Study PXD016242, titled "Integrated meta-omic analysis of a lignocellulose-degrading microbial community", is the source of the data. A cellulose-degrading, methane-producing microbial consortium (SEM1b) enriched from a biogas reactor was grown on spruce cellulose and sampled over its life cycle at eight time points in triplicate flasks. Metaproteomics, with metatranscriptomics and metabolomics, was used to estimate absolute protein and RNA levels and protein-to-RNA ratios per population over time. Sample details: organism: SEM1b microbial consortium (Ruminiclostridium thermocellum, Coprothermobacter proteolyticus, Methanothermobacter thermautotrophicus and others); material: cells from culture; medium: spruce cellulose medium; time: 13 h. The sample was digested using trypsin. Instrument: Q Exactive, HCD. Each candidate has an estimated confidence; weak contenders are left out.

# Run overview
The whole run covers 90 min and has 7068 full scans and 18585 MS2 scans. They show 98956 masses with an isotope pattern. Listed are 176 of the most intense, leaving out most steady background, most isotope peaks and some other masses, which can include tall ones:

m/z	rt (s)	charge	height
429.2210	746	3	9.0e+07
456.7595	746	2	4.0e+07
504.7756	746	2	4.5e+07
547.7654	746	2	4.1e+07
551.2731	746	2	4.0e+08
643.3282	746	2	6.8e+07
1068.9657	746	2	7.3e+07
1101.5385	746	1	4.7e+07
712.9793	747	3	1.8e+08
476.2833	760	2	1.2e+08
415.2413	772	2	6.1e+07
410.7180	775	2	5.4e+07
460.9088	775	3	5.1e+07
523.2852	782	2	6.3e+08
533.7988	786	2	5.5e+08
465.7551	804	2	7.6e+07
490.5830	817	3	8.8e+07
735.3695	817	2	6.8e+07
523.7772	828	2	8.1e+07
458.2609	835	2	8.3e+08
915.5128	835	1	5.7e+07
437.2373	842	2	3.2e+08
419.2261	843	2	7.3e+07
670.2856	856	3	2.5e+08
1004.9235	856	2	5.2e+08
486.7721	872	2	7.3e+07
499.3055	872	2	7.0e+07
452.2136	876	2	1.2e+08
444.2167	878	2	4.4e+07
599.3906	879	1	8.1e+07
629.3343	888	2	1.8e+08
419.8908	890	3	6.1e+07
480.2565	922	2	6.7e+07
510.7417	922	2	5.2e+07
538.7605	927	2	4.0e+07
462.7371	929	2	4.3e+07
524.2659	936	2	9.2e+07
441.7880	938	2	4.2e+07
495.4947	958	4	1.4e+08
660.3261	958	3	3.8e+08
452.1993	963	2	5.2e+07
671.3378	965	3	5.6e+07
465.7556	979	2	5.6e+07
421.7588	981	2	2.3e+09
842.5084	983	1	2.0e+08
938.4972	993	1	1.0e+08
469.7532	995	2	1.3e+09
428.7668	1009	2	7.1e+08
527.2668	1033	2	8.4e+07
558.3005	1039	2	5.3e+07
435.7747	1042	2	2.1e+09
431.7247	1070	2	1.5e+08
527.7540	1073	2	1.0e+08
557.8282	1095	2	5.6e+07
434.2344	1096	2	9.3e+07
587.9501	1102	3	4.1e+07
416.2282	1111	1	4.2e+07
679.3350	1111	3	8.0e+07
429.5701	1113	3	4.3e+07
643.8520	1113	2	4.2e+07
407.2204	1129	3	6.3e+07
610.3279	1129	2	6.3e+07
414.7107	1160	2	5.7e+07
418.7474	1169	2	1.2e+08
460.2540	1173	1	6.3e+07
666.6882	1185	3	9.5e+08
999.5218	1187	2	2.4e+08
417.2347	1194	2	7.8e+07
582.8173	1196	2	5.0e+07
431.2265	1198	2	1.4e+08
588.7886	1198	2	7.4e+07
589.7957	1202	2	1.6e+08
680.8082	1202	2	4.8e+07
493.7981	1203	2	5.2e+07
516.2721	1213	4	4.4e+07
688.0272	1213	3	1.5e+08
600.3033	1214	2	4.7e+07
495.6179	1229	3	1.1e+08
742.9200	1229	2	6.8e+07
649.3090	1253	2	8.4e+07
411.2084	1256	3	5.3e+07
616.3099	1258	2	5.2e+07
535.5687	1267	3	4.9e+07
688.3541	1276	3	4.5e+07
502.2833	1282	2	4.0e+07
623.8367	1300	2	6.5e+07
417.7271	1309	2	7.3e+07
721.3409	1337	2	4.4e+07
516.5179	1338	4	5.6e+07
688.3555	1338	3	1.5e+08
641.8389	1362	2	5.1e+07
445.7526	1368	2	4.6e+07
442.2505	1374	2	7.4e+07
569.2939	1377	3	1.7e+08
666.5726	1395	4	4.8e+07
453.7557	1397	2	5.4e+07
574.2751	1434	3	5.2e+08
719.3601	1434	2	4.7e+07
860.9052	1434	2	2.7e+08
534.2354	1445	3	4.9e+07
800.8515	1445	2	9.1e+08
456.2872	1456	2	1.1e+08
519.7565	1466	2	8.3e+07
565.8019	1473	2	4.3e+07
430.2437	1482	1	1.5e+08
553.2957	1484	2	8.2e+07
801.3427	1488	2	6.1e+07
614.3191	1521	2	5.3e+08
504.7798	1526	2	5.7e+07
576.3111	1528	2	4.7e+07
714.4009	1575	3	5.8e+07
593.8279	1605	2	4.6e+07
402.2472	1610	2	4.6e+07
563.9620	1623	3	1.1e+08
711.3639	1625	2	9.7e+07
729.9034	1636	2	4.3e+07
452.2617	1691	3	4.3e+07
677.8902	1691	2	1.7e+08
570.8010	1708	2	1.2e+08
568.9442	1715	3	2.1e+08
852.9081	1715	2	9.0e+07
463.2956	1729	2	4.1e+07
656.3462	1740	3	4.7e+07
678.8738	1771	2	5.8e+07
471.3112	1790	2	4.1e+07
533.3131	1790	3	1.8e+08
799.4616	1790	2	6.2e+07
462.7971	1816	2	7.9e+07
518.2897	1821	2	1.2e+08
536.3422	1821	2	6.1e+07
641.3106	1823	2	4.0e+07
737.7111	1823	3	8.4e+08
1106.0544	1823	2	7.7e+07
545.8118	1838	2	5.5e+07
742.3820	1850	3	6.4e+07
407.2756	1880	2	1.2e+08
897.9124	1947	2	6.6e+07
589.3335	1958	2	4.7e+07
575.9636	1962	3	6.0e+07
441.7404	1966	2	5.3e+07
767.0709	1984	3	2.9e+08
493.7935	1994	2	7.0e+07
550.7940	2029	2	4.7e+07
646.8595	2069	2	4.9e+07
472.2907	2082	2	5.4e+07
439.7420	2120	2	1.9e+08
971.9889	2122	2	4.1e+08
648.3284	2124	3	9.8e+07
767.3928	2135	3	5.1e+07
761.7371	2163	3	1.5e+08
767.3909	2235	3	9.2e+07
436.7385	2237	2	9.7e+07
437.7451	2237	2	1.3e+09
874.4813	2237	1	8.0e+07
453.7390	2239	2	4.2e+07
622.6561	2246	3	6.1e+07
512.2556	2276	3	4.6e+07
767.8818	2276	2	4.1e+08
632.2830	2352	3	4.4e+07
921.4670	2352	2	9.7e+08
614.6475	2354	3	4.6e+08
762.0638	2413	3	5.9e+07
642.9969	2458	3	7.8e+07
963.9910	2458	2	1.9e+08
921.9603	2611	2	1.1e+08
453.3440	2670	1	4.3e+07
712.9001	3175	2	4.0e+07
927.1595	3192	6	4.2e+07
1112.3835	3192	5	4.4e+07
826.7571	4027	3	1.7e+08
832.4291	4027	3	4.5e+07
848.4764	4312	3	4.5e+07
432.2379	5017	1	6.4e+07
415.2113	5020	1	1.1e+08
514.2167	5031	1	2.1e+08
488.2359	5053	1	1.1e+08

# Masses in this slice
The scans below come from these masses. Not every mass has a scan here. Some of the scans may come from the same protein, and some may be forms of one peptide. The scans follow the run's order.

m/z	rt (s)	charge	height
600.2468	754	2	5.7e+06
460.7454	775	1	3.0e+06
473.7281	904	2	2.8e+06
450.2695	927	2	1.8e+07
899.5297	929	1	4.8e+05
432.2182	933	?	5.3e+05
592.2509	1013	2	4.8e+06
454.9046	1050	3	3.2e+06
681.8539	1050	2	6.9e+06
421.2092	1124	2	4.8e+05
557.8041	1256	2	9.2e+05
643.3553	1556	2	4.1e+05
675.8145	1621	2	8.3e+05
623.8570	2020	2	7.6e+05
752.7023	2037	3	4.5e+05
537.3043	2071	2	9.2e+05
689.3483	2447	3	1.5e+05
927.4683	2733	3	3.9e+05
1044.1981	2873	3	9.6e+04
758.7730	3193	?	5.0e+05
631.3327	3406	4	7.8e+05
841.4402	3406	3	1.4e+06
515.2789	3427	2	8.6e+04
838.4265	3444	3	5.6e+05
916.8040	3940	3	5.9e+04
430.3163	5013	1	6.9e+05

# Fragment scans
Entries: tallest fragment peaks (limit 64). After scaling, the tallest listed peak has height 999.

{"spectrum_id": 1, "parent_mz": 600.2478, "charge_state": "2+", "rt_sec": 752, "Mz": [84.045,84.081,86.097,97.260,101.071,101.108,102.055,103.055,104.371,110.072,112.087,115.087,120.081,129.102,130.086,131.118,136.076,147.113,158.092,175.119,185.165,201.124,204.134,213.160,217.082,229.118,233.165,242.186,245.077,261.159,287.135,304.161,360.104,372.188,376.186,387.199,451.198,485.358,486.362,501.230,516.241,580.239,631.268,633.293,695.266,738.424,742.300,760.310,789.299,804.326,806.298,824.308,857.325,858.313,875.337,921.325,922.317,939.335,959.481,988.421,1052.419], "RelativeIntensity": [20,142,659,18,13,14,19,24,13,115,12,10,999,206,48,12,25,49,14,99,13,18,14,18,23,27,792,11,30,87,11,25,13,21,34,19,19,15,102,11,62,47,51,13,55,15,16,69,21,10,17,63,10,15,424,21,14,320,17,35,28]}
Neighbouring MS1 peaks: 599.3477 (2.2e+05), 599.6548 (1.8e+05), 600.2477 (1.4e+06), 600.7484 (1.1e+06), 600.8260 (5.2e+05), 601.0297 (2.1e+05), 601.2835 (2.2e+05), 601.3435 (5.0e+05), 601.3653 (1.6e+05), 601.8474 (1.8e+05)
Call: FIDEDEM(ox)ER, probability 99%
Source protein: Peptide deformylase (def, A3DCX4, Acetivibrio thermocellus)
Annotation:
- imm. E-H2O, 84.045
- imm. L/I, 86.097
- imm. E, 102.055
- imm. R-NH3, 112.087
- imm. F, 120.081
- y1-NH3, 158.092
- y1, 175.119
- internal ID-CO, 201.124
- internal DE-CO, 217.082
- internal ID, 229.118
- a2, 233.165
- internal DE, 245.077
- b2, 261.159
- y2-NH3, 287.135
- y2, 304.161
- internal DED, 360.104
- b3, 376.186
- y3-CH4SO, 387.199
- y3, 451.198
- y4-CH4SO, 516.241
- y4, 580.239
- y5-CH4SO, 631.268
- y5, 695.266
- y6-CH4SO, 760.310
- y6-H2O, 806.298
- y6, 824.308
- y7-CH4SO, 875.337
- y7-H2O, 921.325
- y7-NH3, 922.317
- y7, 939.335
- y8-CH4SO, 988.421
- y8, 1052.419

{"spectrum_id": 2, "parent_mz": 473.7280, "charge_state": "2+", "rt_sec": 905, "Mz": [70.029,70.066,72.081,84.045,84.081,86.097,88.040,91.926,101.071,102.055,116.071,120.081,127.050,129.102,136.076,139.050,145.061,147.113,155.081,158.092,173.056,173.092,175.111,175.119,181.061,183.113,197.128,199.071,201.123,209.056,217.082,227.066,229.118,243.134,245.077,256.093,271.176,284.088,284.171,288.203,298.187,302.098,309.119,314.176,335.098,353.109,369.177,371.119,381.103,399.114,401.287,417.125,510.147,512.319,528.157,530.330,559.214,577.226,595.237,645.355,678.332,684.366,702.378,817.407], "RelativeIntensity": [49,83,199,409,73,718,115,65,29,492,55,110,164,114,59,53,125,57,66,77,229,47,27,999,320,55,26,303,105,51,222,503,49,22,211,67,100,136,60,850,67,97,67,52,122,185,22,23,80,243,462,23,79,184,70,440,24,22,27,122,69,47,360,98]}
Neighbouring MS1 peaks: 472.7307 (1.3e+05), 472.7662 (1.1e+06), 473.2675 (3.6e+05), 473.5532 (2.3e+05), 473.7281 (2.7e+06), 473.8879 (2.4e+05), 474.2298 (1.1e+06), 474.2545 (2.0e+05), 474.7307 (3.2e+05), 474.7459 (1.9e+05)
Call: EDGDEILR, probability 99%
Source protein: Peptide deformylase (def, A3DCX4, Acetivibrio thermocellus)
Annotation:
- imm. E-H2O, 84.045
- imm. L/I, 86.097
- imm. D, 88.040
- a1, 102.055
- internal DG-CO, 145.061
- y1-NH3, 158.092
- internal DG, 173.056
- y1, 175.119
- a2, 217.082
- b2-H2O, 227.066
- internal EI, 243.134
- b2, 245.077
- y2-NH3, 271.176
- b3-H2O, 284.088
- y2, 288.203
- b3, 302.098
- y5-H2O 2+, 314.176
- b4-H2O, 399.114
- y3, 401.287
- b4, 417.125
- y4-H2O, 512.319
- b5-H2O, 528.157
- y4, 530.330
- y5, 645.355
- y6-H2O, 684.366
- y6, 702.378
- y7, 817.407

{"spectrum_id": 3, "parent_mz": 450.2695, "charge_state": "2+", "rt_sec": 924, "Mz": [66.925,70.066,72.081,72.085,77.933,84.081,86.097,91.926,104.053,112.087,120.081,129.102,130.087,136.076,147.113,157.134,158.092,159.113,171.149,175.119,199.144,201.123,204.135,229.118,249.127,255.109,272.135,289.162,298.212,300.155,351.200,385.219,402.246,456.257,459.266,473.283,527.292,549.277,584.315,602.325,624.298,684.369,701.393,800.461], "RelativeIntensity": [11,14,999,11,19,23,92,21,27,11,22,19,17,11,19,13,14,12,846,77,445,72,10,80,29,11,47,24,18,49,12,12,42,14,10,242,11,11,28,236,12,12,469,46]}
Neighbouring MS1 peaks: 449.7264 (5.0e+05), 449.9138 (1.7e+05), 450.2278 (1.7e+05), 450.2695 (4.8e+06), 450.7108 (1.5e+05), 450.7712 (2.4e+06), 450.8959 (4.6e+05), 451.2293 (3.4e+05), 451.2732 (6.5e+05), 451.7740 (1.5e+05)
Call: VVVEALNR, probability 99%
Source protein: Peptide deformylase (def, A3DCX4, Acetivibrio thermocellus)
Annotation:
- imm. V, 72.081
- imm. L/I, 86.097
- imm. R-NH3, 112.087
- y1-NH3, 158.092
- a2, 171.149
- y1, 175.119
- b2, 199.144
- internal VE-CO, 201.123
- internal VE, 229.118
- y2-NH3, 272.135
- y2, 289.162
- b3, 298.212
- internal VEA, 300.155
- y6 2+, 351.200
- y3-NH3, 385.219
- y3, 402.246
- y4-NH3, 456.257
- y4, 473.283
- y5-H2O, 584.315
- y5, 602.325
- y6-NH3, 684.369
- y6, 701.393
- y7, 800.461

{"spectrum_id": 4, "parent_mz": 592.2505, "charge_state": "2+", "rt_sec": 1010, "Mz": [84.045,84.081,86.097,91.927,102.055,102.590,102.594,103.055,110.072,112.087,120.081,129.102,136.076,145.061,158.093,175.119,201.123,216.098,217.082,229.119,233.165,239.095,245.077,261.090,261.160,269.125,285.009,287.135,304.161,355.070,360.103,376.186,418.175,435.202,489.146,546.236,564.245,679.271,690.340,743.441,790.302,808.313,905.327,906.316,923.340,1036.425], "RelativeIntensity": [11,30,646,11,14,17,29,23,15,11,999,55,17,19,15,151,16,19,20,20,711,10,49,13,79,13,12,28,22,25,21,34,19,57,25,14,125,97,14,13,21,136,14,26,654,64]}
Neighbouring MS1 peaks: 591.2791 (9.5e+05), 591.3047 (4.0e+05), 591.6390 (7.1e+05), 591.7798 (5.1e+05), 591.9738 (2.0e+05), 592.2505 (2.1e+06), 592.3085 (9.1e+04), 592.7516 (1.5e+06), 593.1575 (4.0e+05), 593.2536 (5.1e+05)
Compared with scan 1, this peptide measures about 15.99 Da lighter. Shared peaks include scan 1's b2, b3, y1 and y2. Shifted by that mass: scan 1's y3 to 435.202, y4 to 564.245, y5 to 679.271, y6 to 808.313, y7 to 923.340.
Call: FIDEDEMER, probability 99%
Source protein: Peptide deformylase (def, A3DCX4, Acetivibrio thermocellus)
Annotation:
- imm. E-H2O, 84.045
- imm. L/I, 86.097
- imm. E, 102.055
- imm. R-NH3, 112.087
- imm. F, 120.081
- y1-NH3, 158.093
- y1, 175.119
- internal ID-CO, 201.123
- internal DE-CO, 217.082
- internal ID, 229.119
- a2, 233.165
- internal DE, 245.077
- internal EM, 261.090
- b2, 261.160
- y2-NH3, 287.135
- y2, 304.161
- internal DED, 360.103
- b3, 376.186
- y3-NH3, 418.175
- y3, 435.202
- internal DEDE, 489.146
- y4-H2O, 546.236
- y4, 564.245
- y5, 679.271
- y6-H2O, 790.302
- y6, 808.313
- y7-H2O, 905.327
- y7-NH3, 906.316
- y7, 923.340
- y8, 1036.425

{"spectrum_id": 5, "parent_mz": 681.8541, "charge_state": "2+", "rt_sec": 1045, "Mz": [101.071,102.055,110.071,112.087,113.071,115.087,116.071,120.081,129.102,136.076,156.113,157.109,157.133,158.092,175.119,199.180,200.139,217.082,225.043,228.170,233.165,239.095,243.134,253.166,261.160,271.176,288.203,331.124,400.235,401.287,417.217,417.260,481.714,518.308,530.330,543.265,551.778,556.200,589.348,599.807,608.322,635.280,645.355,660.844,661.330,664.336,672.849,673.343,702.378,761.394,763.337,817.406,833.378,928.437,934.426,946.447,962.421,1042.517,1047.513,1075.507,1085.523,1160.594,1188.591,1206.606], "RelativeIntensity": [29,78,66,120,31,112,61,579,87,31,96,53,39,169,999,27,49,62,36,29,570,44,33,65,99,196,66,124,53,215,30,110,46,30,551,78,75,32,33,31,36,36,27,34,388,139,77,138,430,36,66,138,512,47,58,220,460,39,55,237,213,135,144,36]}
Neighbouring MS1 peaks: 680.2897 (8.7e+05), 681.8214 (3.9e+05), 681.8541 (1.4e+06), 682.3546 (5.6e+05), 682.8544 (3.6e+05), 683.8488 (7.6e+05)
Relative to scan 2, the neutral mass is about 416.25 Da heavier. Recurring here: scan 2's y1, y2, y3, y4, y5, y6 and y7. Moved by the same mass: scan 2's b2 to 661.330 (b5 here), b4 to 833.378 (b7 here).
Call: FIREDGDEILR, probability 99%
Source protein: Peptide deformylase (def, A3DCX4, Acetivibrio thermocellus)
Annotation:
- imm. E, 102.055
- imm. R-NH3, 112.087
- imm. F, 120.081
- y1-H2O, 157.109
- y1-NH3, 158.092
- y1, 175.119
- a2, 233.165
- internal EI, 243.134
- b2, 261.160
- y2-NH3, 271.176
- y2, 288.203
- b3-NH3, 400.235
- y3, 401.287
- b3, 417.260
- b8 2+, 481.714
- y4, 530.330
- y9-NH3 2+, 543.265
- y9 2+, 551.778
- y10-NH3 2+, 599.807
- y10 2+, 608.322
- y5, 645.355
- b5, 661.330
- p-H2O 2+, 672.849
- p-NH3 2+, 673.343
- y6, 702.378
- y7, 817.406
- b7, 833.378
- y8-H2O, 928.437
- a8, 934.426
- y8, 946.447
- b8, 962.421
- a9, 1047.513
- b9, 1075.507
- y9-NH3, 1085.523
- a10, 1160.594
- b10, 1188.591

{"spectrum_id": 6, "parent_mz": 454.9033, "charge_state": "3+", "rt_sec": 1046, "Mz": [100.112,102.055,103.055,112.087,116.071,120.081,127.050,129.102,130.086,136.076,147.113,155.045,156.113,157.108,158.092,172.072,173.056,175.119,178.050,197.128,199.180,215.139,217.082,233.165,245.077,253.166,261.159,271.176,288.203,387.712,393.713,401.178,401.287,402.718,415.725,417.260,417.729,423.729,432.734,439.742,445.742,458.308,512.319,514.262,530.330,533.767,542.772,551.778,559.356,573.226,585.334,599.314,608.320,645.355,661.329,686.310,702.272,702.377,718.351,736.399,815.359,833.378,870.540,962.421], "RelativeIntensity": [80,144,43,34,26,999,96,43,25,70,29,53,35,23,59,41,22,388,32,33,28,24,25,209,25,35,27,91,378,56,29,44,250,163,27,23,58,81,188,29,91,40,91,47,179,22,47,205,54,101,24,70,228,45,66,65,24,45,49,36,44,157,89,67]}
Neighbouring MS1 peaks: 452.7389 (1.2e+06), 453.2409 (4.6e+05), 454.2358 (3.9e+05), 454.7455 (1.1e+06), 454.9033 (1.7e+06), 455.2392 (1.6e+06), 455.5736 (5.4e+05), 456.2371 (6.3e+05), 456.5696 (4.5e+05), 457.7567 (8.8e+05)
Same neutral mass as scan 5, at another charge and at about the same time. Shared peaks include scan 5's y1, y2, y3, y4, y5, y6, y9 2+ and y10 2+.
Call: FIREDGDEILR, probability 90%
Source protein: Peptide deformylase (def, A3DCX4, Acetivibrio thermocellus)
Annotation:
- imm. E, 102.055
- imm. R-NH3, 112.087
- imm. F, 120.081
- y1-H2O, 157.108
- y1-NH3, 158.092
- internal DG, 173.056
- y1, 175.119
- internal ED-CO, 217.082
- a2, 233.165
- internal ED, 245.077
- b2, 261.159
- y2-NH3, 271.176
- y2, 288.203
- internal RED, 401.178
- y3, 401.287
- b3, 417.260
- y4-H2O, 512.319
- internal IRED, 514.262
- y4, 530.330
- y9-H2O 2+, 542.772
- y9 2+, 551.778
- y10-H2O 2+, 599.314
- y10 2+, 608.320
- y5, 645.355
- b5, 661.329
- y6, 702.377
- b6, 718.351
- b7, 833.378
- b8, 962.421

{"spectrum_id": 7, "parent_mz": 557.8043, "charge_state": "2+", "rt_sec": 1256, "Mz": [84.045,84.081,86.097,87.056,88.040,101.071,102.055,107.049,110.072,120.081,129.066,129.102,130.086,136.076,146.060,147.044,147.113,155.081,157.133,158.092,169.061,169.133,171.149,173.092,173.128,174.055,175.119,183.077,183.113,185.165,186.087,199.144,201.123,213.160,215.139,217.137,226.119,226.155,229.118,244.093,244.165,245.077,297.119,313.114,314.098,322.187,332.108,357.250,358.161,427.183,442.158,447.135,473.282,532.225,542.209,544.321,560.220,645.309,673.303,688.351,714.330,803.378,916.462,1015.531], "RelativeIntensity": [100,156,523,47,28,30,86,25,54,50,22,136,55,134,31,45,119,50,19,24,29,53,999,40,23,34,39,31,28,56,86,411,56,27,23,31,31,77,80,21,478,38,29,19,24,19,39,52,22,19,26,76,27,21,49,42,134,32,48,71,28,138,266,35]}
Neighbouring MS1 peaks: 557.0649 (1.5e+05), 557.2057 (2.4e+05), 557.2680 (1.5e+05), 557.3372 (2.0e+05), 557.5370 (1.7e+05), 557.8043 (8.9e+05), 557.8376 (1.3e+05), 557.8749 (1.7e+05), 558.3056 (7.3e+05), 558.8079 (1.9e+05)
Call: VVLDESDIPK, probability 99%
Source protein: Tryptophan synthase beta chain (trpB, A3DER4, Acetivibrio thermocellus)
Annotation:
- imm. E-H2O, 84.045
- imm. K-NH3, 84.081
- imm. L/I, 86.097
- imm. D, 88.040
- imm. E, 102.055
- y1-H2O, 129.102
- y1-NH3, 130.086
- y1, 147.113
- a2, 171.149
- internal VL-CO, 185.165
- b2, 199.144
- internal LD-CO, 201.123
- internal VL, 213.160
- y2-H2O, 226.155
- internal LD, 229.118
- y2, 244.165
- internal DE, 245.077
- internal DES-H2O, 314.098
- internal DES, 332.108
- y3, 357.250
- internal LDE, 358.161
- internal DESD, 447.135
- y6, 688.351
- y7, 803.378
- y8, 916.462
- y9, 1015.531

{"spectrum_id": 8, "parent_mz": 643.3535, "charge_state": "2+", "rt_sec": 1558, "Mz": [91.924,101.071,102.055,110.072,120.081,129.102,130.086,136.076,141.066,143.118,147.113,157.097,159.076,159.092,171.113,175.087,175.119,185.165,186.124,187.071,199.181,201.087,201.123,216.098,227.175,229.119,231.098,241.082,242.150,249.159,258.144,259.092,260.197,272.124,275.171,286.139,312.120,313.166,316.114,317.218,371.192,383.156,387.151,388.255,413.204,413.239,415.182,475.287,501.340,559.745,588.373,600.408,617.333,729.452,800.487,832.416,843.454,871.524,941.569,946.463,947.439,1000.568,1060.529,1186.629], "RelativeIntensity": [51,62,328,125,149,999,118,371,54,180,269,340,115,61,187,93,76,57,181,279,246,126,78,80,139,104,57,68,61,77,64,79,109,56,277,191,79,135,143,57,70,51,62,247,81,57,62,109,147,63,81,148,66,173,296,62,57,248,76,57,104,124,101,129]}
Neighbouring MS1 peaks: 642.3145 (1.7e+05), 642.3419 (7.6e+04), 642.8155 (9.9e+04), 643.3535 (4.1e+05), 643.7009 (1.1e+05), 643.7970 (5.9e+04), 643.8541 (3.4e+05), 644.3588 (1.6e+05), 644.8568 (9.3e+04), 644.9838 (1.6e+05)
Call: VGEEAAEVIIGAK, probability 99%
Source protein: Histidine biosynthesis bifunctional protein HisIE (hisI, A3DJF8, Acetivibrio thermocellus)
Annotation:
- imm. E, 102.055
- a2, 129.102
- y1-NH3, 130.086
- internal IG-CO, 143.118
- y1, 147.113
- b2, 157.097
- internal GE-CO, 159.076
- internal IG, 171.113
- internal GE, 187.071
- internal II-CO, 199.181
- internal EA, 201.087
- y2-NH3, 201.123
- internal II, 227.175
- internal EV, 229.119
- internal EE-CO, 231.098
- internal EE-H2O, 241.082
- internal IGA, 242.150
- a3, 258.144
- internal EE, 259.092
- internal EAA, 272.124
- y3, 275.171
- b3, 286.139
- internal GEE, 316.114
- internal AAEV, 371.192
- internal GEEA, 387.151
- y4, 388.255
- internal AEVI, 413.239
- b4, 415.182
- y5, 501.340
- y6, 600.408
- y7, 729.452
- y8, 800.487
- y9, 871.524
- y10, 1000.568
- y12, 1186.629

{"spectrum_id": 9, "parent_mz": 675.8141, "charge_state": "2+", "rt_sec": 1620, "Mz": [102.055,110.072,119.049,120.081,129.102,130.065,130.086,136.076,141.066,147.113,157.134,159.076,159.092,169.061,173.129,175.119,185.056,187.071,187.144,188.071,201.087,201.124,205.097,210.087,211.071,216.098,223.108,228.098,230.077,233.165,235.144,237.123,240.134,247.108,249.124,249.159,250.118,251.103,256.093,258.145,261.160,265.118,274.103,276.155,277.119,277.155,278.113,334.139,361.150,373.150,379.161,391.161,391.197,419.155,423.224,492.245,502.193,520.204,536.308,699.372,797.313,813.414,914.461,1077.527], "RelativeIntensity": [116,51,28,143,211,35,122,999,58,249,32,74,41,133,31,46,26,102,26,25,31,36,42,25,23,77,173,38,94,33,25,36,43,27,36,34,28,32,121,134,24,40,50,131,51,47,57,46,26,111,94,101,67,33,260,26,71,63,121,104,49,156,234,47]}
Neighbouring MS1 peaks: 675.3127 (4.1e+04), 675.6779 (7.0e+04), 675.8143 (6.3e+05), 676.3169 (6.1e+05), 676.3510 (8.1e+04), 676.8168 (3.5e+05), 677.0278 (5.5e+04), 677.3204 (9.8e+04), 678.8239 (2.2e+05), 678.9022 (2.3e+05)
Call: EGSYTNYLFEK, probability 99%
Source protein: Histidine biosynthesis bifunctional protein HisIE (hisI, A3DJF8, Acetivibrio thermocellus)
Annotation:
- a1, 102.055
- imm. F, 120.081
- y1-H2O, 129.102
- y1-NH3, 130.086
- imm. Y, 136.076
- y1, 147.113
- a2, 159.076
- b2-H2O, 169.061
- b2, 187.071
- internal TN, 216.098
- internal SY-CO, 223.108
- internal LF-CO, 233.165
- internal YT-CO, 237.123
- internal YT-H2O, 247.108
- internal FE-CO, 249.124
- internal YL-CO, 249.159
- internal NY-CO, 250.118
- internal SY, 251.103
- b3-H2O, 256.093
- y2-H2O, 258.145
- internal LF, 261.160
- internal YT, 265.118
- b3, 274.103
- y2, 276.155
- internal FE, 277.119
- internal YL, 277.155
- internal NY, 278.113
- internal YTN-H2O, 361.150
- internal YTN, 379.161
- internal NYL, 391.197
- b4-H2O, 419.155
- y3, 423.224
- internal TNYL, 492.245
- b5-H2O, 520.204
- y4, 536.308
- y5, 699.372
- b7-H2O, 797.313
- y6, 813.414
- y7, 914.461
- y8, 1077.527

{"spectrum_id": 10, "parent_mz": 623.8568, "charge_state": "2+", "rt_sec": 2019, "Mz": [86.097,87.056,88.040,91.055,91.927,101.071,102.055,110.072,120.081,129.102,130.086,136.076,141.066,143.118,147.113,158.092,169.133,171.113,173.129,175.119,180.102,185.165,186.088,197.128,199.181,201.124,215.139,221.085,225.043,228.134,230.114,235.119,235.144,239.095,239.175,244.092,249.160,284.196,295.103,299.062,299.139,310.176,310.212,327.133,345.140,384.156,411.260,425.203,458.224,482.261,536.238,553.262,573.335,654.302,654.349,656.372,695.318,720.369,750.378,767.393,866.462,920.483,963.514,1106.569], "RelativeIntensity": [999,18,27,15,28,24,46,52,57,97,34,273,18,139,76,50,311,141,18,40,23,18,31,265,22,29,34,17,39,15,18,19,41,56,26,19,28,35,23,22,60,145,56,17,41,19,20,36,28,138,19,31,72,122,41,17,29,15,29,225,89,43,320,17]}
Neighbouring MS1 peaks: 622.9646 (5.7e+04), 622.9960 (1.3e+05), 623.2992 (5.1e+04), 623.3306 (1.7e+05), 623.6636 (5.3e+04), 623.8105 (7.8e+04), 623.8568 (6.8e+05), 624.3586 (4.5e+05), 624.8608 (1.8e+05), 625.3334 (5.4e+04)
Call: GLIPVITQDYK, probability 99%
Source protein: Histidine biosynthesis bifunctional protein HisIE (hisI, A3DJF8, Acetivibrio thermocellus)
Annotation:
- imm. L/I, 86.097
- imm. D, 88.040
- imm. Q, 101.071
- y1-H2O, 129.102
- y1-NH3, 130.086
- imm. Y, 136.076
- a2, 143.118
- y1, 147.113
- internal PV-CO, 169.133
- b2, 171.113
- internal PV, 197.128
- internal IT, 215.139
- internal TQ, 230.114
- internal QD, 244.092
- b3, 284.196
- y2, 310.176
- internal IPV, 310.212
- internal TQD, 345.140
- internal PVIT, 411.260
- y3, 425.203
- internal ITQD, 458.224
- y8 2+, 482.261
- y4-NH3, 536.238
- y4, 553.262
- internal PVITQD, 654.349
- y6, 767.393
- y7, 866.462
- y8, 963.514

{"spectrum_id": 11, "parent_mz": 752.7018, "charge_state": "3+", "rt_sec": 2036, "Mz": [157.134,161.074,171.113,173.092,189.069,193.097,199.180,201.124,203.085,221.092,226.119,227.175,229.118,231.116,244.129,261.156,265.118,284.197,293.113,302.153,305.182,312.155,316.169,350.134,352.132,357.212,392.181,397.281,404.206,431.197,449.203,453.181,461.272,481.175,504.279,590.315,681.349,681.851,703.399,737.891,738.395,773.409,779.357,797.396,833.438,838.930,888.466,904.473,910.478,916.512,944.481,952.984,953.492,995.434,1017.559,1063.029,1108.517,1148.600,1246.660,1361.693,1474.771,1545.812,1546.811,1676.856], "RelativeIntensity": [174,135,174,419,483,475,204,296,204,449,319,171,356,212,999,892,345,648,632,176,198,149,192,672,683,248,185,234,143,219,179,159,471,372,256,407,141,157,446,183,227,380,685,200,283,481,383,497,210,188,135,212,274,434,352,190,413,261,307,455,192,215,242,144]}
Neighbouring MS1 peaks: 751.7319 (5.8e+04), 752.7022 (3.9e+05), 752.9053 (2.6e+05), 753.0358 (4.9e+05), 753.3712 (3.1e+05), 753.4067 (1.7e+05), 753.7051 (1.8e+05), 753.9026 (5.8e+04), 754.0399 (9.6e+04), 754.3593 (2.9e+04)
Call: no peptide assigned

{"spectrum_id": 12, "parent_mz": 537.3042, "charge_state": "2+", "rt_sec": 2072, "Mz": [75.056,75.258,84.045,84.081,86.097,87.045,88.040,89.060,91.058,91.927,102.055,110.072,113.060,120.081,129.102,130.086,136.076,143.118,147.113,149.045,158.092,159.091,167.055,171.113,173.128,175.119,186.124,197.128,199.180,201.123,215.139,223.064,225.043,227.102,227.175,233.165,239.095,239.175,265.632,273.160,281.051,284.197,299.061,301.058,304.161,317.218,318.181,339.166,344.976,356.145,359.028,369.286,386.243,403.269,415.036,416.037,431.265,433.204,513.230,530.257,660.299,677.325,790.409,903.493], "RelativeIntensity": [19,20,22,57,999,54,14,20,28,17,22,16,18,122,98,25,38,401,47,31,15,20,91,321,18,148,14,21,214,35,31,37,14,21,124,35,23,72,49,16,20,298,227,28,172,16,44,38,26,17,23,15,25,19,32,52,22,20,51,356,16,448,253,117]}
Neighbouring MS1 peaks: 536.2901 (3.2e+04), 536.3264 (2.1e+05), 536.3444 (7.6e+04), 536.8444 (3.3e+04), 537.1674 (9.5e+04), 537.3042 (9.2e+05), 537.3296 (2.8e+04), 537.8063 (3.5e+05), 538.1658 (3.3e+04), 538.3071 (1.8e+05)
Call: GILLFPEER, probability 99%
Source protein: CRISPR-associated exonuclease Cas4 (Cthe_2298, A3DHS1, Acetivibrio thermocellus)
Annotation:
- imm. E-H2O, 84.045
- imm. L/I, 86.097
- imm. E, 102.055
- imm. F, 120.081
- a2, 143.118
- y1-NH3, 158.092
- b2, 171.113
- y1, 175.119
- internal IL-CO, 199.180
- internal PE, 227.102
- internal IL, 227.175
- y4 2+, 265.632
- b3, 284.197
- y2, 304.161
- y5 2+, 339.166
- internal PEE, 356.145
- y3, 433.204
- y4-NH3, 513.230
- y4, 530.257
- y5-NH3, 660.299
- y5, 677.325
- y6, 790.409
- y7, 903.493

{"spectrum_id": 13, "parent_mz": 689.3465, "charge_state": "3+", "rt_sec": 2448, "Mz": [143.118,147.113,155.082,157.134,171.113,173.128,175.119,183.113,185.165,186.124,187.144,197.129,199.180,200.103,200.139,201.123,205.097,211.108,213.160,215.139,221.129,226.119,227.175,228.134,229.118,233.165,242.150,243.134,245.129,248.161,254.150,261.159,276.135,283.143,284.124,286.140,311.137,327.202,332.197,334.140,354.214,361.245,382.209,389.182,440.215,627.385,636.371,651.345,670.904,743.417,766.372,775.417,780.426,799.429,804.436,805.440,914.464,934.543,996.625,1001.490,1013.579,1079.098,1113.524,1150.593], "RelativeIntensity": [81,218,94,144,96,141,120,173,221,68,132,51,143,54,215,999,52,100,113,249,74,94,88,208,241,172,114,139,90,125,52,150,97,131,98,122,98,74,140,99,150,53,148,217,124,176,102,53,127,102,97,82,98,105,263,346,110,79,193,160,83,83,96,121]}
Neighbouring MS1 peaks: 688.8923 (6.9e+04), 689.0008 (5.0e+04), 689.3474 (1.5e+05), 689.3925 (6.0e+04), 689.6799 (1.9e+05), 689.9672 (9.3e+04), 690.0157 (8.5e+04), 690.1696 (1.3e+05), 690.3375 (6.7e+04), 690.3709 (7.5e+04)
Call: GGPGLGDIQAAQSDYFQLTK, probability 90%
Source protein: Ketoisovalerate oxidoreductase subunit VorB (VOR) (2-oxoisovalerate oxidoreductase beta chain) (2-oxoisovalerate ferredoxinreductase subunit beta) (COPRO5265_0785, B5Y8N5, Coprothermobacter proteolyticus)
Annotation:
- y1, 147.113
- y2, 248.161
- a5, 354.214
- y3, 361.245
- b5, 382.209
- y5, 636.371
- y6, 799.429
- y7, 914.464
- y8, 1001.490

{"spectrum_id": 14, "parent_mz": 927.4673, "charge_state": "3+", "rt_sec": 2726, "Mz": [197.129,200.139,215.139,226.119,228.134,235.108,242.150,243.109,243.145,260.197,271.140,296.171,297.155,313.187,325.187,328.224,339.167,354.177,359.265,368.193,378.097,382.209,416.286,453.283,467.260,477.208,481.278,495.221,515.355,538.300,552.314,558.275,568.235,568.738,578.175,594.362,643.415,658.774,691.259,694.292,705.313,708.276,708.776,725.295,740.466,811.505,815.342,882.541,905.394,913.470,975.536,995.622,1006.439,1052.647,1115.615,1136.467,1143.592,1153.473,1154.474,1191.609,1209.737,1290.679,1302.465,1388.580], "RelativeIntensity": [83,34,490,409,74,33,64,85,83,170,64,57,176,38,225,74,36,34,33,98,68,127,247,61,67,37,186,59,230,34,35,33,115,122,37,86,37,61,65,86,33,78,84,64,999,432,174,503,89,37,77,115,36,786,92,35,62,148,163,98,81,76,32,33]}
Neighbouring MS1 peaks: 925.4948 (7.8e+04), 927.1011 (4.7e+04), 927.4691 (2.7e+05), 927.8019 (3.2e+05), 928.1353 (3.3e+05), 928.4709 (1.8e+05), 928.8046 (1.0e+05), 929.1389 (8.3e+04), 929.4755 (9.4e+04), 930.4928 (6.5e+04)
Call: TLLDDM(ox)AETM(ox)YAANGVGLAAPQVGVLK, probability 99%
Source protein: Peptide deformylase (def, A3DCX4, Acetivibrio thermocellus)
Annotation:
- b2-H2O, 197.129
- internal QV-CO, 200.139
- b2, 215.139
- internal PQ, 226.119
- internal QV, 228.134
- internal YA, 235.108
- internal GLA, 242.150
- internal ANG, 243.109
- y2, 260.197
- internal NGV, 271.140
- internal APQ, 297.155
- internal GLAA, 313.187
- internal PQV, 325.187
- b3, 328.224
- y3, 359.265
- internal AAPQ, 368.193
- internal DDM(ox), 378.097
- internal PQVG, 382.209
- y4, 416.286
- internal PQVGV, 481.278
- y5, 515.355
- b5, 558.275
- internal PQVGVL, 594.362
- y6, 643.415
- b6, 705.313
- y7, 740.466
- y8, 811.505
- y9, 882.541
- b8, 905.394
- y10, 995.622
- b9, 1006.439
- y11, 1052.647
- b10, 1153.473
- b10 M+1, 1154.474

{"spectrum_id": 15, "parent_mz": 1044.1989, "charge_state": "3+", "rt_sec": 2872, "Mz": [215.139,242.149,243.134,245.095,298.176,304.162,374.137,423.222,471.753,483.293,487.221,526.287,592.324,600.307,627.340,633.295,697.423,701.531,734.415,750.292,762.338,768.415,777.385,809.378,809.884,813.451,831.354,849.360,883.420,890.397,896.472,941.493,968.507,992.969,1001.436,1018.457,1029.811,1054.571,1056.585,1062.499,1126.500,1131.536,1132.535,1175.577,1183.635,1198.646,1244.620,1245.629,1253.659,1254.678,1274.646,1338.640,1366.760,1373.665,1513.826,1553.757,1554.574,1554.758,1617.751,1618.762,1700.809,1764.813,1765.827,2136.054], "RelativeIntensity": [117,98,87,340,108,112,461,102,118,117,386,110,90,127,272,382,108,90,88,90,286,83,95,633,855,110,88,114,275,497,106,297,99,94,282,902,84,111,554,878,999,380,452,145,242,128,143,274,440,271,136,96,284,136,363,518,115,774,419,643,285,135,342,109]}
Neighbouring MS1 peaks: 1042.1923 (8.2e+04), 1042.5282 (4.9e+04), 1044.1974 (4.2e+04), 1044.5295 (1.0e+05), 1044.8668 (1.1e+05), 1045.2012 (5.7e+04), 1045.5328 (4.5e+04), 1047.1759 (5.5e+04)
Call: TGKPVTLDELQAIFPM(ox)ELIQQENSQER, probability 99%
Source protein: Tryptophan synthase beta chain (trpB, A3DER4, Acetivibrio thermocellus)
Annotation:
- b5 2+, 242.149
- internal PVT, 298.176
- y2, 304.162
- internal PM(ox)E, 374.137
- b5, 483.293
- internal PM(ox)EL, 487.221
- internal PVTLD, 526.287
- internal PM(ox)ELI, 600.307
- b12 2+, 627.340
- y5, 633.295
- b7, 697.423
- y6, 762.338
- y13-CH4SO 2+, 777.385
- y13 2+, 809.378
- y13 2+ M+1, 809.884
- y7, 890.397
- b9, 941.493
- y8-NH3, 1001.436
- y8, 1018.457
- b10, 1054.571
- y9, 1131.536
- y9 M+1, 1132.535
- y10, 1244.620
- b13, 1366.760
- y11, 1373.665
- b14, 1513.826
- y13-CH4SO, 1553.757
- y13-CH4SO M+1, 1554.758
- y13, 1617.751
- y13 M+1, 1618.762
- y14, 1764.813

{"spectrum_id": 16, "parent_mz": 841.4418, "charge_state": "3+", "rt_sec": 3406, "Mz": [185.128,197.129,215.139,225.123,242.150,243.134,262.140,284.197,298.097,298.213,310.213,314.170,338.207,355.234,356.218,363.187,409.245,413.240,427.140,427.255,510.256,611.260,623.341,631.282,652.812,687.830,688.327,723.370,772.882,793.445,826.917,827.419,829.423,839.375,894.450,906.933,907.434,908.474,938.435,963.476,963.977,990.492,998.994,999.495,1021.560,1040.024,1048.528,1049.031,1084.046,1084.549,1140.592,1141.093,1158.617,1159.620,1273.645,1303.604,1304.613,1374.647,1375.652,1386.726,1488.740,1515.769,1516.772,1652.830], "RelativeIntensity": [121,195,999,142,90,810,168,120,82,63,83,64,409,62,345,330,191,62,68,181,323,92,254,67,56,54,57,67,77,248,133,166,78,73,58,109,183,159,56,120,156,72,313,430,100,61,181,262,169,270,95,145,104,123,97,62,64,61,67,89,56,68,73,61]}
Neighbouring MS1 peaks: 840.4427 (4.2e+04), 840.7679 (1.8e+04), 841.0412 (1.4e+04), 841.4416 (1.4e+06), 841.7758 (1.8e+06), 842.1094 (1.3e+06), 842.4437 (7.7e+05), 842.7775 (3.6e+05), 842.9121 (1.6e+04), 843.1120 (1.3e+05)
Call: ELLAVALC(cam)HEIDHLDGILFTDK, probability 99%
Source protein: Peptide deformylase (def, A3DCX4, Acetivibrio thermocellus)
Annotation:
- internal LA, 185.128
- a2, 215.139
- b2-H2O, 225.123
- internal AVA, 242.150
- b2, 243.134
- y2, 262.140
- internal LAV, 284.197
- internal C(cam)H, 298.097
- internal LLA, 298.213
- b3-H2O, 338.207
- internal LAVA, 355.234
- b3, 356.218
- y3, 363.187
- b4-H2O, 409.245
- internal C(cam)HE, 427.140
- b4, 427.255
- y4, 510.256
- y5, 623.341
- y7, 793.445
- y14 2+, 826.917
- y14 2+ M+1, 827.419
- y15 2+, 906.933
- y15 2+ M+1, 907.434
- y8, 908.474
- y16 2+, 963.476
- y16 2+ M+1, 963.977
- y17 2+, 998.994
- y17 2+ M+1, 999.495
- y9, 1021.560
- y18-NH3 2+, 1040.024
- y18 2+, 1048.528
- y18 2+ M+1, 1049.031
- y19 2+, 1084.046
- y19 2+ M+1, 1084.549
- y20 2+, 1140.592
- y20 2+ M+1, 1141.093
- y10, 1158.617
- y10 M+1, 1159.620
- y11, 1273.645
- y12, 1386.726
- y13, 1515.769
- y13 M+1, 1516.772
- y14, 1652.830

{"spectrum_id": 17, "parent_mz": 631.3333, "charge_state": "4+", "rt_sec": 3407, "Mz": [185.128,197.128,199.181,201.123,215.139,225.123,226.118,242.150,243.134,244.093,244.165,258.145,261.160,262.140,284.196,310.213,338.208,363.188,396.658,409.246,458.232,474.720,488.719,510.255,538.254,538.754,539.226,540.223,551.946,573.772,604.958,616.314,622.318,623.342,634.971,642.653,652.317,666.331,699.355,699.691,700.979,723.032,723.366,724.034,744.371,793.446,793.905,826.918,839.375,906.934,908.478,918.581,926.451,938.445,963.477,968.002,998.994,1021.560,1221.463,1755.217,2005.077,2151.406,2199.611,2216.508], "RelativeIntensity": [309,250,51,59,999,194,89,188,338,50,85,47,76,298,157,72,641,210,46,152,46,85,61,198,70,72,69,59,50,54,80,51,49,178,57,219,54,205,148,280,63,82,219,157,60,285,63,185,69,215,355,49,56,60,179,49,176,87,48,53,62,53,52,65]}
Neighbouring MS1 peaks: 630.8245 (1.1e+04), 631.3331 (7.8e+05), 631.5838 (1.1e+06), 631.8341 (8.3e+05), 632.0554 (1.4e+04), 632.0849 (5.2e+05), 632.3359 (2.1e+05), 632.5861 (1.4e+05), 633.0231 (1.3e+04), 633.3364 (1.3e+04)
The same neutral mass as scan 16, in a different charge state and at about the same time. The peaks in common include scan 16's y5, y7, y8, y9, y14 2+, y15 2+, y16 2+ and y17 2+.
Call: ELLAVALC(cam)HEIDHLDGILFTDK, probability 99%
Source protein: Peptide deformylase (def, A3DCX4, Acetivibrio thermocellus)
Annotation:
- internal LA, 185.128
- a2, 215.139
- b2-H2O, 225.123
- internal AVA, 242.150
- b2, 243.134
- internal LF, 261.160
- y2, 262.140
- internal LAV, 284.196
- b3-H2O, 338.208
- y3, 363.188
- b4-H2O, 409.246
- y4, 510.255
- internal LC(cam)HE, 540.223
- y15 3+, 604.958
- y5, 623.342
- y16 3+, 642.653
- y17 3+, 666.331
- y18 3+, 699.355
- y18 3+ M+1, 699.691
- y19 3+, 723.032
- y7, 793.446
- y14 2+, 826.918
- y15 2+, 906.934
- y8, 908.478
- y16 2+, 963.477
- y17 2+, 998.994
- y9, 1021.560

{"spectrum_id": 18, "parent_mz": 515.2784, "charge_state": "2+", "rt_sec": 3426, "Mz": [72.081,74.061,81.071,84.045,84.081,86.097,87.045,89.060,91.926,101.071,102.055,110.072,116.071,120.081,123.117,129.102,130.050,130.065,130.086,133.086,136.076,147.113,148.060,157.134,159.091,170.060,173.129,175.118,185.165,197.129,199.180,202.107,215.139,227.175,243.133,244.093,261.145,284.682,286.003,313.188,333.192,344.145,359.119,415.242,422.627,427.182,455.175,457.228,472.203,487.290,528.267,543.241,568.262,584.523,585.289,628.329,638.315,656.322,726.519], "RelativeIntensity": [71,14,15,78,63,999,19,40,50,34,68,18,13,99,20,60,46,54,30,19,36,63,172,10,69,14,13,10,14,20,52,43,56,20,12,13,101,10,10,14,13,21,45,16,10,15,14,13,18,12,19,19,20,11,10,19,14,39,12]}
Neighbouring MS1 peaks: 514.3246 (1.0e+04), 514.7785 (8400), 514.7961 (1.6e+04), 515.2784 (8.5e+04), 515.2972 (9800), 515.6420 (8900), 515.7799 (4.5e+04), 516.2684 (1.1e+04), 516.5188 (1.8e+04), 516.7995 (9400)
Call: QDDILAIIE, probability 99%
Source protein: Co-chaperonin GroES (groS, L7VSF3, Thermoclostridium stercorarium)
Annotation:
- imm. E-H2O, 84.045
- imm. L/I, 86.097
- a1, 101.071
- imm. E, 102.055
- y1-H2O, 130.050
- y1, 148.060
- internal IL-CO, 199.180
- internal IL, 227.175
- y2-H2O, 243.133
- b2, 244.093
- y2, 261.145
- internal DDI, 344.145
- b3, 359.119
- b4-NH3, 455.175
- internal DDIL, 457.228
- b4, 472.203
- b5-NH3, 568.262
- b5, 585.289
- a6, 628.329
- b6-H2O, 638.315
- b6, 656.322

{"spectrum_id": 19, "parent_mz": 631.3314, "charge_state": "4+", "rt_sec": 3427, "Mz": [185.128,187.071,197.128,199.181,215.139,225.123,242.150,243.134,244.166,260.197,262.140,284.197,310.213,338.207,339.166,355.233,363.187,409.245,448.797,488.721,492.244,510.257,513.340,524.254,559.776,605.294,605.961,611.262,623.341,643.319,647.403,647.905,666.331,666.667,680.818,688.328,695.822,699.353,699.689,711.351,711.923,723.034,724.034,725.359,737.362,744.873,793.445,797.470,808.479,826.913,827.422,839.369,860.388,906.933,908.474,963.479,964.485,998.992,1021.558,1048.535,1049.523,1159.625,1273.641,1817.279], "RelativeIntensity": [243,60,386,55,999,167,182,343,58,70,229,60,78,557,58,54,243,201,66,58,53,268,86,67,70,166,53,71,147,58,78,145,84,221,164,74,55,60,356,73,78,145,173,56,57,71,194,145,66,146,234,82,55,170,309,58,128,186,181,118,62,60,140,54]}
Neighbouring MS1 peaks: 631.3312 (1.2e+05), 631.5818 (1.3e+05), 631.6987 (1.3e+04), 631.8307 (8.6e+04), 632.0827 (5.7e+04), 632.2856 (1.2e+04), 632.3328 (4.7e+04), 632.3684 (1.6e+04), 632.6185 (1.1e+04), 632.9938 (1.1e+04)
The same neutral mass as scan 16, in a different charge state and at about the same time. The peaks in common include that scan's y8, y9, y11, y14 2+, y15 2+, y16 2+, y17 2+ and y18 2+.
Call: ELLAVALC(cam)HEIDHLDGILFTDK, probability 99%
Source protein: Peptide deformylase (def, A3DCX4, Acetivibrio thermocellus)
Annotation:
- internal LA, 185.128
- a2, 215.139
- b2-H2O, 225.123
- internal AVA, 242.150
- b2, 243.134
- y2, 262.140
- internal LAV, 284.197
- b3-H2O, 338.207
- internal LAVA, 355.233
- y3, 363.187
- b4-H2O, 409.245
- y4-H2O, 492.244
- y4, 510.257
- y5, 623.341
- y17 3+, 666.331
- y18 3+, 699.353
- y19 3+, 723.034
- y7, 793.445
- y14 2+, 826.913
- y14 2+ M+1, 827.422
- y15 2+, 906.933
- y8, 908.474
- y16 2+, 963.479
- y17 2+, 998.992
- y9, 1021.558
- y18 2+, 1048.535
- y11, 1273.641

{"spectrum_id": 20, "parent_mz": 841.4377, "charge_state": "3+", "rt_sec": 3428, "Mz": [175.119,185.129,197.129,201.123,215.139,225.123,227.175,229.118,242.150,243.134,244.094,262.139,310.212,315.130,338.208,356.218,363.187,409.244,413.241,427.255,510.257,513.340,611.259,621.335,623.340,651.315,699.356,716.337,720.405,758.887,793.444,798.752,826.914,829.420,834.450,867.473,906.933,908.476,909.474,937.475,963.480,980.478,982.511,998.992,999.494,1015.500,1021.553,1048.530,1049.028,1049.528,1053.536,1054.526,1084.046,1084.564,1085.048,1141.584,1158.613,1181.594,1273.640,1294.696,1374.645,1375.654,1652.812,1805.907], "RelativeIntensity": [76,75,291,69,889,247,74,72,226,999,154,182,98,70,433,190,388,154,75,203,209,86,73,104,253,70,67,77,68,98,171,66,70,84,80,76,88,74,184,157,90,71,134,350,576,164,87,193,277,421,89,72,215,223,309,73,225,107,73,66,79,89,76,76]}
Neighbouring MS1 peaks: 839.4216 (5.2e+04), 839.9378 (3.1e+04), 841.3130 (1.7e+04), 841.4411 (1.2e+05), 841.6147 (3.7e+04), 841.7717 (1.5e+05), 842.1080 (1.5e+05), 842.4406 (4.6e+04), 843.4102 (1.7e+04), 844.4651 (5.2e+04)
The same neutral mass as scan 19, at another charge and at about the same time. Recurring here: that scan's y8, y9, y11, y14 2+, y15 2+, y16 2+, y17 2+ and y18 2+.
Call: ELLAVALC(cam)HEIDHLDGILFTDK, probability 99%
Source protein: Peptide deformylase (def, A3DCX4, Acetivibrio thermocellus)
Annotation:
- internal LA, 185.129
- internal ID-CO, 201.123
- a2, 215.139
- b2-H2O, 225.123
- internal LL, 227.175
- internal ID, 229.118
- internal AVA, 242.150
- b2, 243.134
- y2, 262.139
- b3-H2O, 338.208
- b3, 356.218
- y3, 363.187
- b4-H2O, 409.244
- b4, 427.255
- y4, 510.257
- y5, 623.340
- y7, 793.444
- y14 2+, 826.914
- y15 2+, 906.933
- y8, 908.476
- y16 2+, 963.480
- y17 2+, 998.992
- y17 2+ M+1, 999.494
- y9, 1021.553
- y18 2+, 1048.530
- y18 2+ M+1, 1049.028
- y18 2+ M+2, 1049.528
- y19 2+, 1084.046
- y10-NH3, 1141.584
- y10, 1158.613
- y11, 1273.640
- y14, 1652.812

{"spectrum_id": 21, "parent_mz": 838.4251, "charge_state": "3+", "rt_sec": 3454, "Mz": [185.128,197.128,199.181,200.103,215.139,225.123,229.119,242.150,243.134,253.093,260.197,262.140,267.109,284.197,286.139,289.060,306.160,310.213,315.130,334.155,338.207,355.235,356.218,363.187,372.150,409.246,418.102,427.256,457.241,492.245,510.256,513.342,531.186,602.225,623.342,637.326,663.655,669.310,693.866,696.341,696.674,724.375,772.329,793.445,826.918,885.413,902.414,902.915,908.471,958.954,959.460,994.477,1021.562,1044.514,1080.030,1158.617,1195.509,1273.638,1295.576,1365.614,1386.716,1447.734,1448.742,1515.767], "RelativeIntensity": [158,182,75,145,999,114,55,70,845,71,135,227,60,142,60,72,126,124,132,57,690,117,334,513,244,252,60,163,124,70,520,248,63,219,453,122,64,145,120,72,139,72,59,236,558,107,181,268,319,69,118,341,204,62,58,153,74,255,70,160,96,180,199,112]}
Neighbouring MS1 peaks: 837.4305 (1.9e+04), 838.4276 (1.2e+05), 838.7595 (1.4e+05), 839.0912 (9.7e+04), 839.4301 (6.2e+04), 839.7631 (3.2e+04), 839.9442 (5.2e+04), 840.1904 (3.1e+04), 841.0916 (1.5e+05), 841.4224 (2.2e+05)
Against scan 20, the neutral mass is about 9.04 Da lighter. Shared peaks include scan 20's y4, y5, y7, y8, y9, y10, y11 and y14 2+. Moved by the same mass, divided by the ion's charge: scan 20's y15 2+ to 902.414, y16 2+ to 958.954, y17 2+ to 994.477.
Call: ELLAVALC(triox)HEIDHLDGILFTDK, probability 90%
Source protein: Peptide deformylase (def, A3DCX4, Acetivibrio thermocellus)
Annotation:
- internal LA, 185.128
- a2, 215.139
- b2-H2O, 225.123
- internal ID, 229.119
- internal AVA, 242.150
- b2, 243.134
- internal DH, 253.093
- y2, 262.140
- internal HE, 267.109
- internal LAV, 284.197
- internal LDG, 286.139
- internal C(triox)H, 289.060
- b3-H2O, 338.207
- internal LAVA, 355.235
- b3, 356.218
- y3, 363.187
- b4-H2O, 409.246
- internal C(triox)HE, 418.102
- b4, 427.256
- y4-H2O, 492.245
- y4, 510.256
- internal LC(triox)HE, 531.186
- y5, 623.342
- y11 2+, 637.326
- y12 2+, 693.866
- y7, 793.445
- y14 2+, 826.918
- y15 2+, 902.414
- y15 2+ M+1, 902.915
- y8, 908.471
- y16 2+, 958.954
- y16 2+ M+1, 959.460
- y17 2+, 994.477
- y9, 1021.562
- y10, 1158.617
- y11, 1273.638
- y12, 1386.716
- y13, 1515.767

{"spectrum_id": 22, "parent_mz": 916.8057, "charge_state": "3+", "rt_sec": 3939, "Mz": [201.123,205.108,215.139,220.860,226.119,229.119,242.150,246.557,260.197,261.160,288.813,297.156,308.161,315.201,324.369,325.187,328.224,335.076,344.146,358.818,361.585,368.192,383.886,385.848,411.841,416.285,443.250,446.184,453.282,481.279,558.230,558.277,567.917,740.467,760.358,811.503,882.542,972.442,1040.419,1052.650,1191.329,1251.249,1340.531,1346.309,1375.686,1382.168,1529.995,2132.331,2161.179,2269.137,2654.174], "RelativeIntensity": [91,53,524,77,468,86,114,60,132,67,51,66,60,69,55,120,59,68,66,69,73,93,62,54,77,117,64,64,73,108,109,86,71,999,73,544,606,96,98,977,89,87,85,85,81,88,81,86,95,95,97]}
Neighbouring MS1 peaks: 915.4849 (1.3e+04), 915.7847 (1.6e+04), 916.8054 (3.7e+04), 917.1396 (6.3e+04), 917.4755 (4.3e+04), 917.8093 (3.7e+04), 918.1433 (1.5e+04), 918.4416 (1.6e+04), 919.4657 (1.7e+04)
Relative to scan 14, the neutral mass is about 31.98 Da lighter. The peaks in common include scan 14's b3, b5, y2, y4, y7, y8, y9 and y11.
Call: TLLDDMAETMYAANGVGLAAPQVGVLK, probability 90%
Source protein: Peptide deformylase (def, A3DCX4, Acetivibrio thermocellus)
Annotation:
- internal LD-CO, 201.123
- b2, 215.139
- internal PQ, 226.119
- internal LD, 229.119
- internal GLA, 242.150
- y2, 260.197
- internal APQ, 297.156
- internal PQV, 325.187
- b3, 328.224
- internal LDD, 344.146
- internal AAPQ, 368.192
- y4, 416.285
- b4, 443.250
- internal PQVGV, 481.279
- b5, 558.277
- y7, 740.467
- b7, 760.358
- y8, 811.503
- y9, 882.542
- b9-H2O, 972.442
- y11, 1052.650

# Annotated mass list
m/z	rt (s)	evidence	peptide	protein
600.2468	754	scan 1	FIDEDEM(ox)ER	def
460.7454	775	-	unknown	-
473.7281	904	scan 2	EDGDEILR	def
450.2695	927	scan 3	VVVEALNR	def
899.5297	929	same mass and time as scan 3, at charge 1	VVVEALNR	def
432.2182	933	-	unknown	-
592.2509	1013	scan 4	FIDEDEMER	def
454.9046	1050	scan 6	FIREDGDEILR	def
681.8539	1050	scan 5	FIREDGDEILR	def
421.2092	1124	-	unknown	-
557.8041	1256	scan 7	VVLDESDIPK	trpB
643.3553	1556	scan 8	VGEEAAEVIIGAK	hisI
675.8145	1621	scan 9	EGSYTNYLFEK	hisI
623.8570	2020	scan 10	GLIPVITQDYK	hisI
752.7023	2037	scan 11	unknown	-
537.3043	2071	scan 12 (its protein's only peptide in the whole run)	GILLFPEER	CRISPR-associated exonuclease Cas4 (A3DHS1) (rests on one peptide)
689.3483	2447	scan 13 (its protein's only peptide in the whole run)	GGPGLGDIQAAQSDYFQLTK	Ketoisovalerate oxidoreductase subunit VorB (VOR) (2-oxoisovalerate oxidoreductase beta chain) (2-oxoisovalerate ferredoxinreductase subunit beta) (B5Y8N5) (rests on one peptide)
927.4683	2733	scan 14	TLLDDM(ox)AETM(ox)YAANGVGLAAPQVGVLK	def
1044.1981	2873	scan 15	TGKPVTLDELQAIFPM(ox)ELIQQENSQER	trpB
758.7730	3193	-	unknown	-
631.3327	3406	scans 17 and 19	ELLAVALC(cam)HEIDHLDGILFTDK	def
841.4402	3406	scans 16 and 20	ELLAVALC(cam)HEIDHLDGILFTDK	def
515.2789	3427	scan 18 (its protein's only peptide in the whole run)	QDDILAIIE	groS (rests on one peptide)
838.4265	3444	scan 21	ELLAVALC(triox)HEIDHLDGILFTDK	def
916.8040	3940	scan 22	TLLDDMAETMYAANGVGLAAPQVGVLK	def
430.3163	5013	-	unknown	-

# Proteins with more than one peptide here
- Scans 1, 2, 3, 4, 5, 6, 14, 16, 17, 19, 20, 21 and 22: 6 peptides of Peptide deformylase (def, A3DCX4, Acetivibrio thermocellus). These scans cover residues 5-15, 30-56, 104-111, 122-143 and 147-155 of its 170 residues.
- Scans 7 and 15: 2 peptides of Tryptophan synthase beta chain (trpB, A3DER4, Acetivibrio thermocellus). These scans cover residues 9-18 and 39-65 of its 454 residues.
- Scans 8, 9 and 10: 3 peptides of Histidine biosynthesis bifunctional protein HisIE (hisI, A3DJF8, Acetivibrio thermocellus). These scans cover residues 14-24, 149-159 and 168-180 of its 220 residues.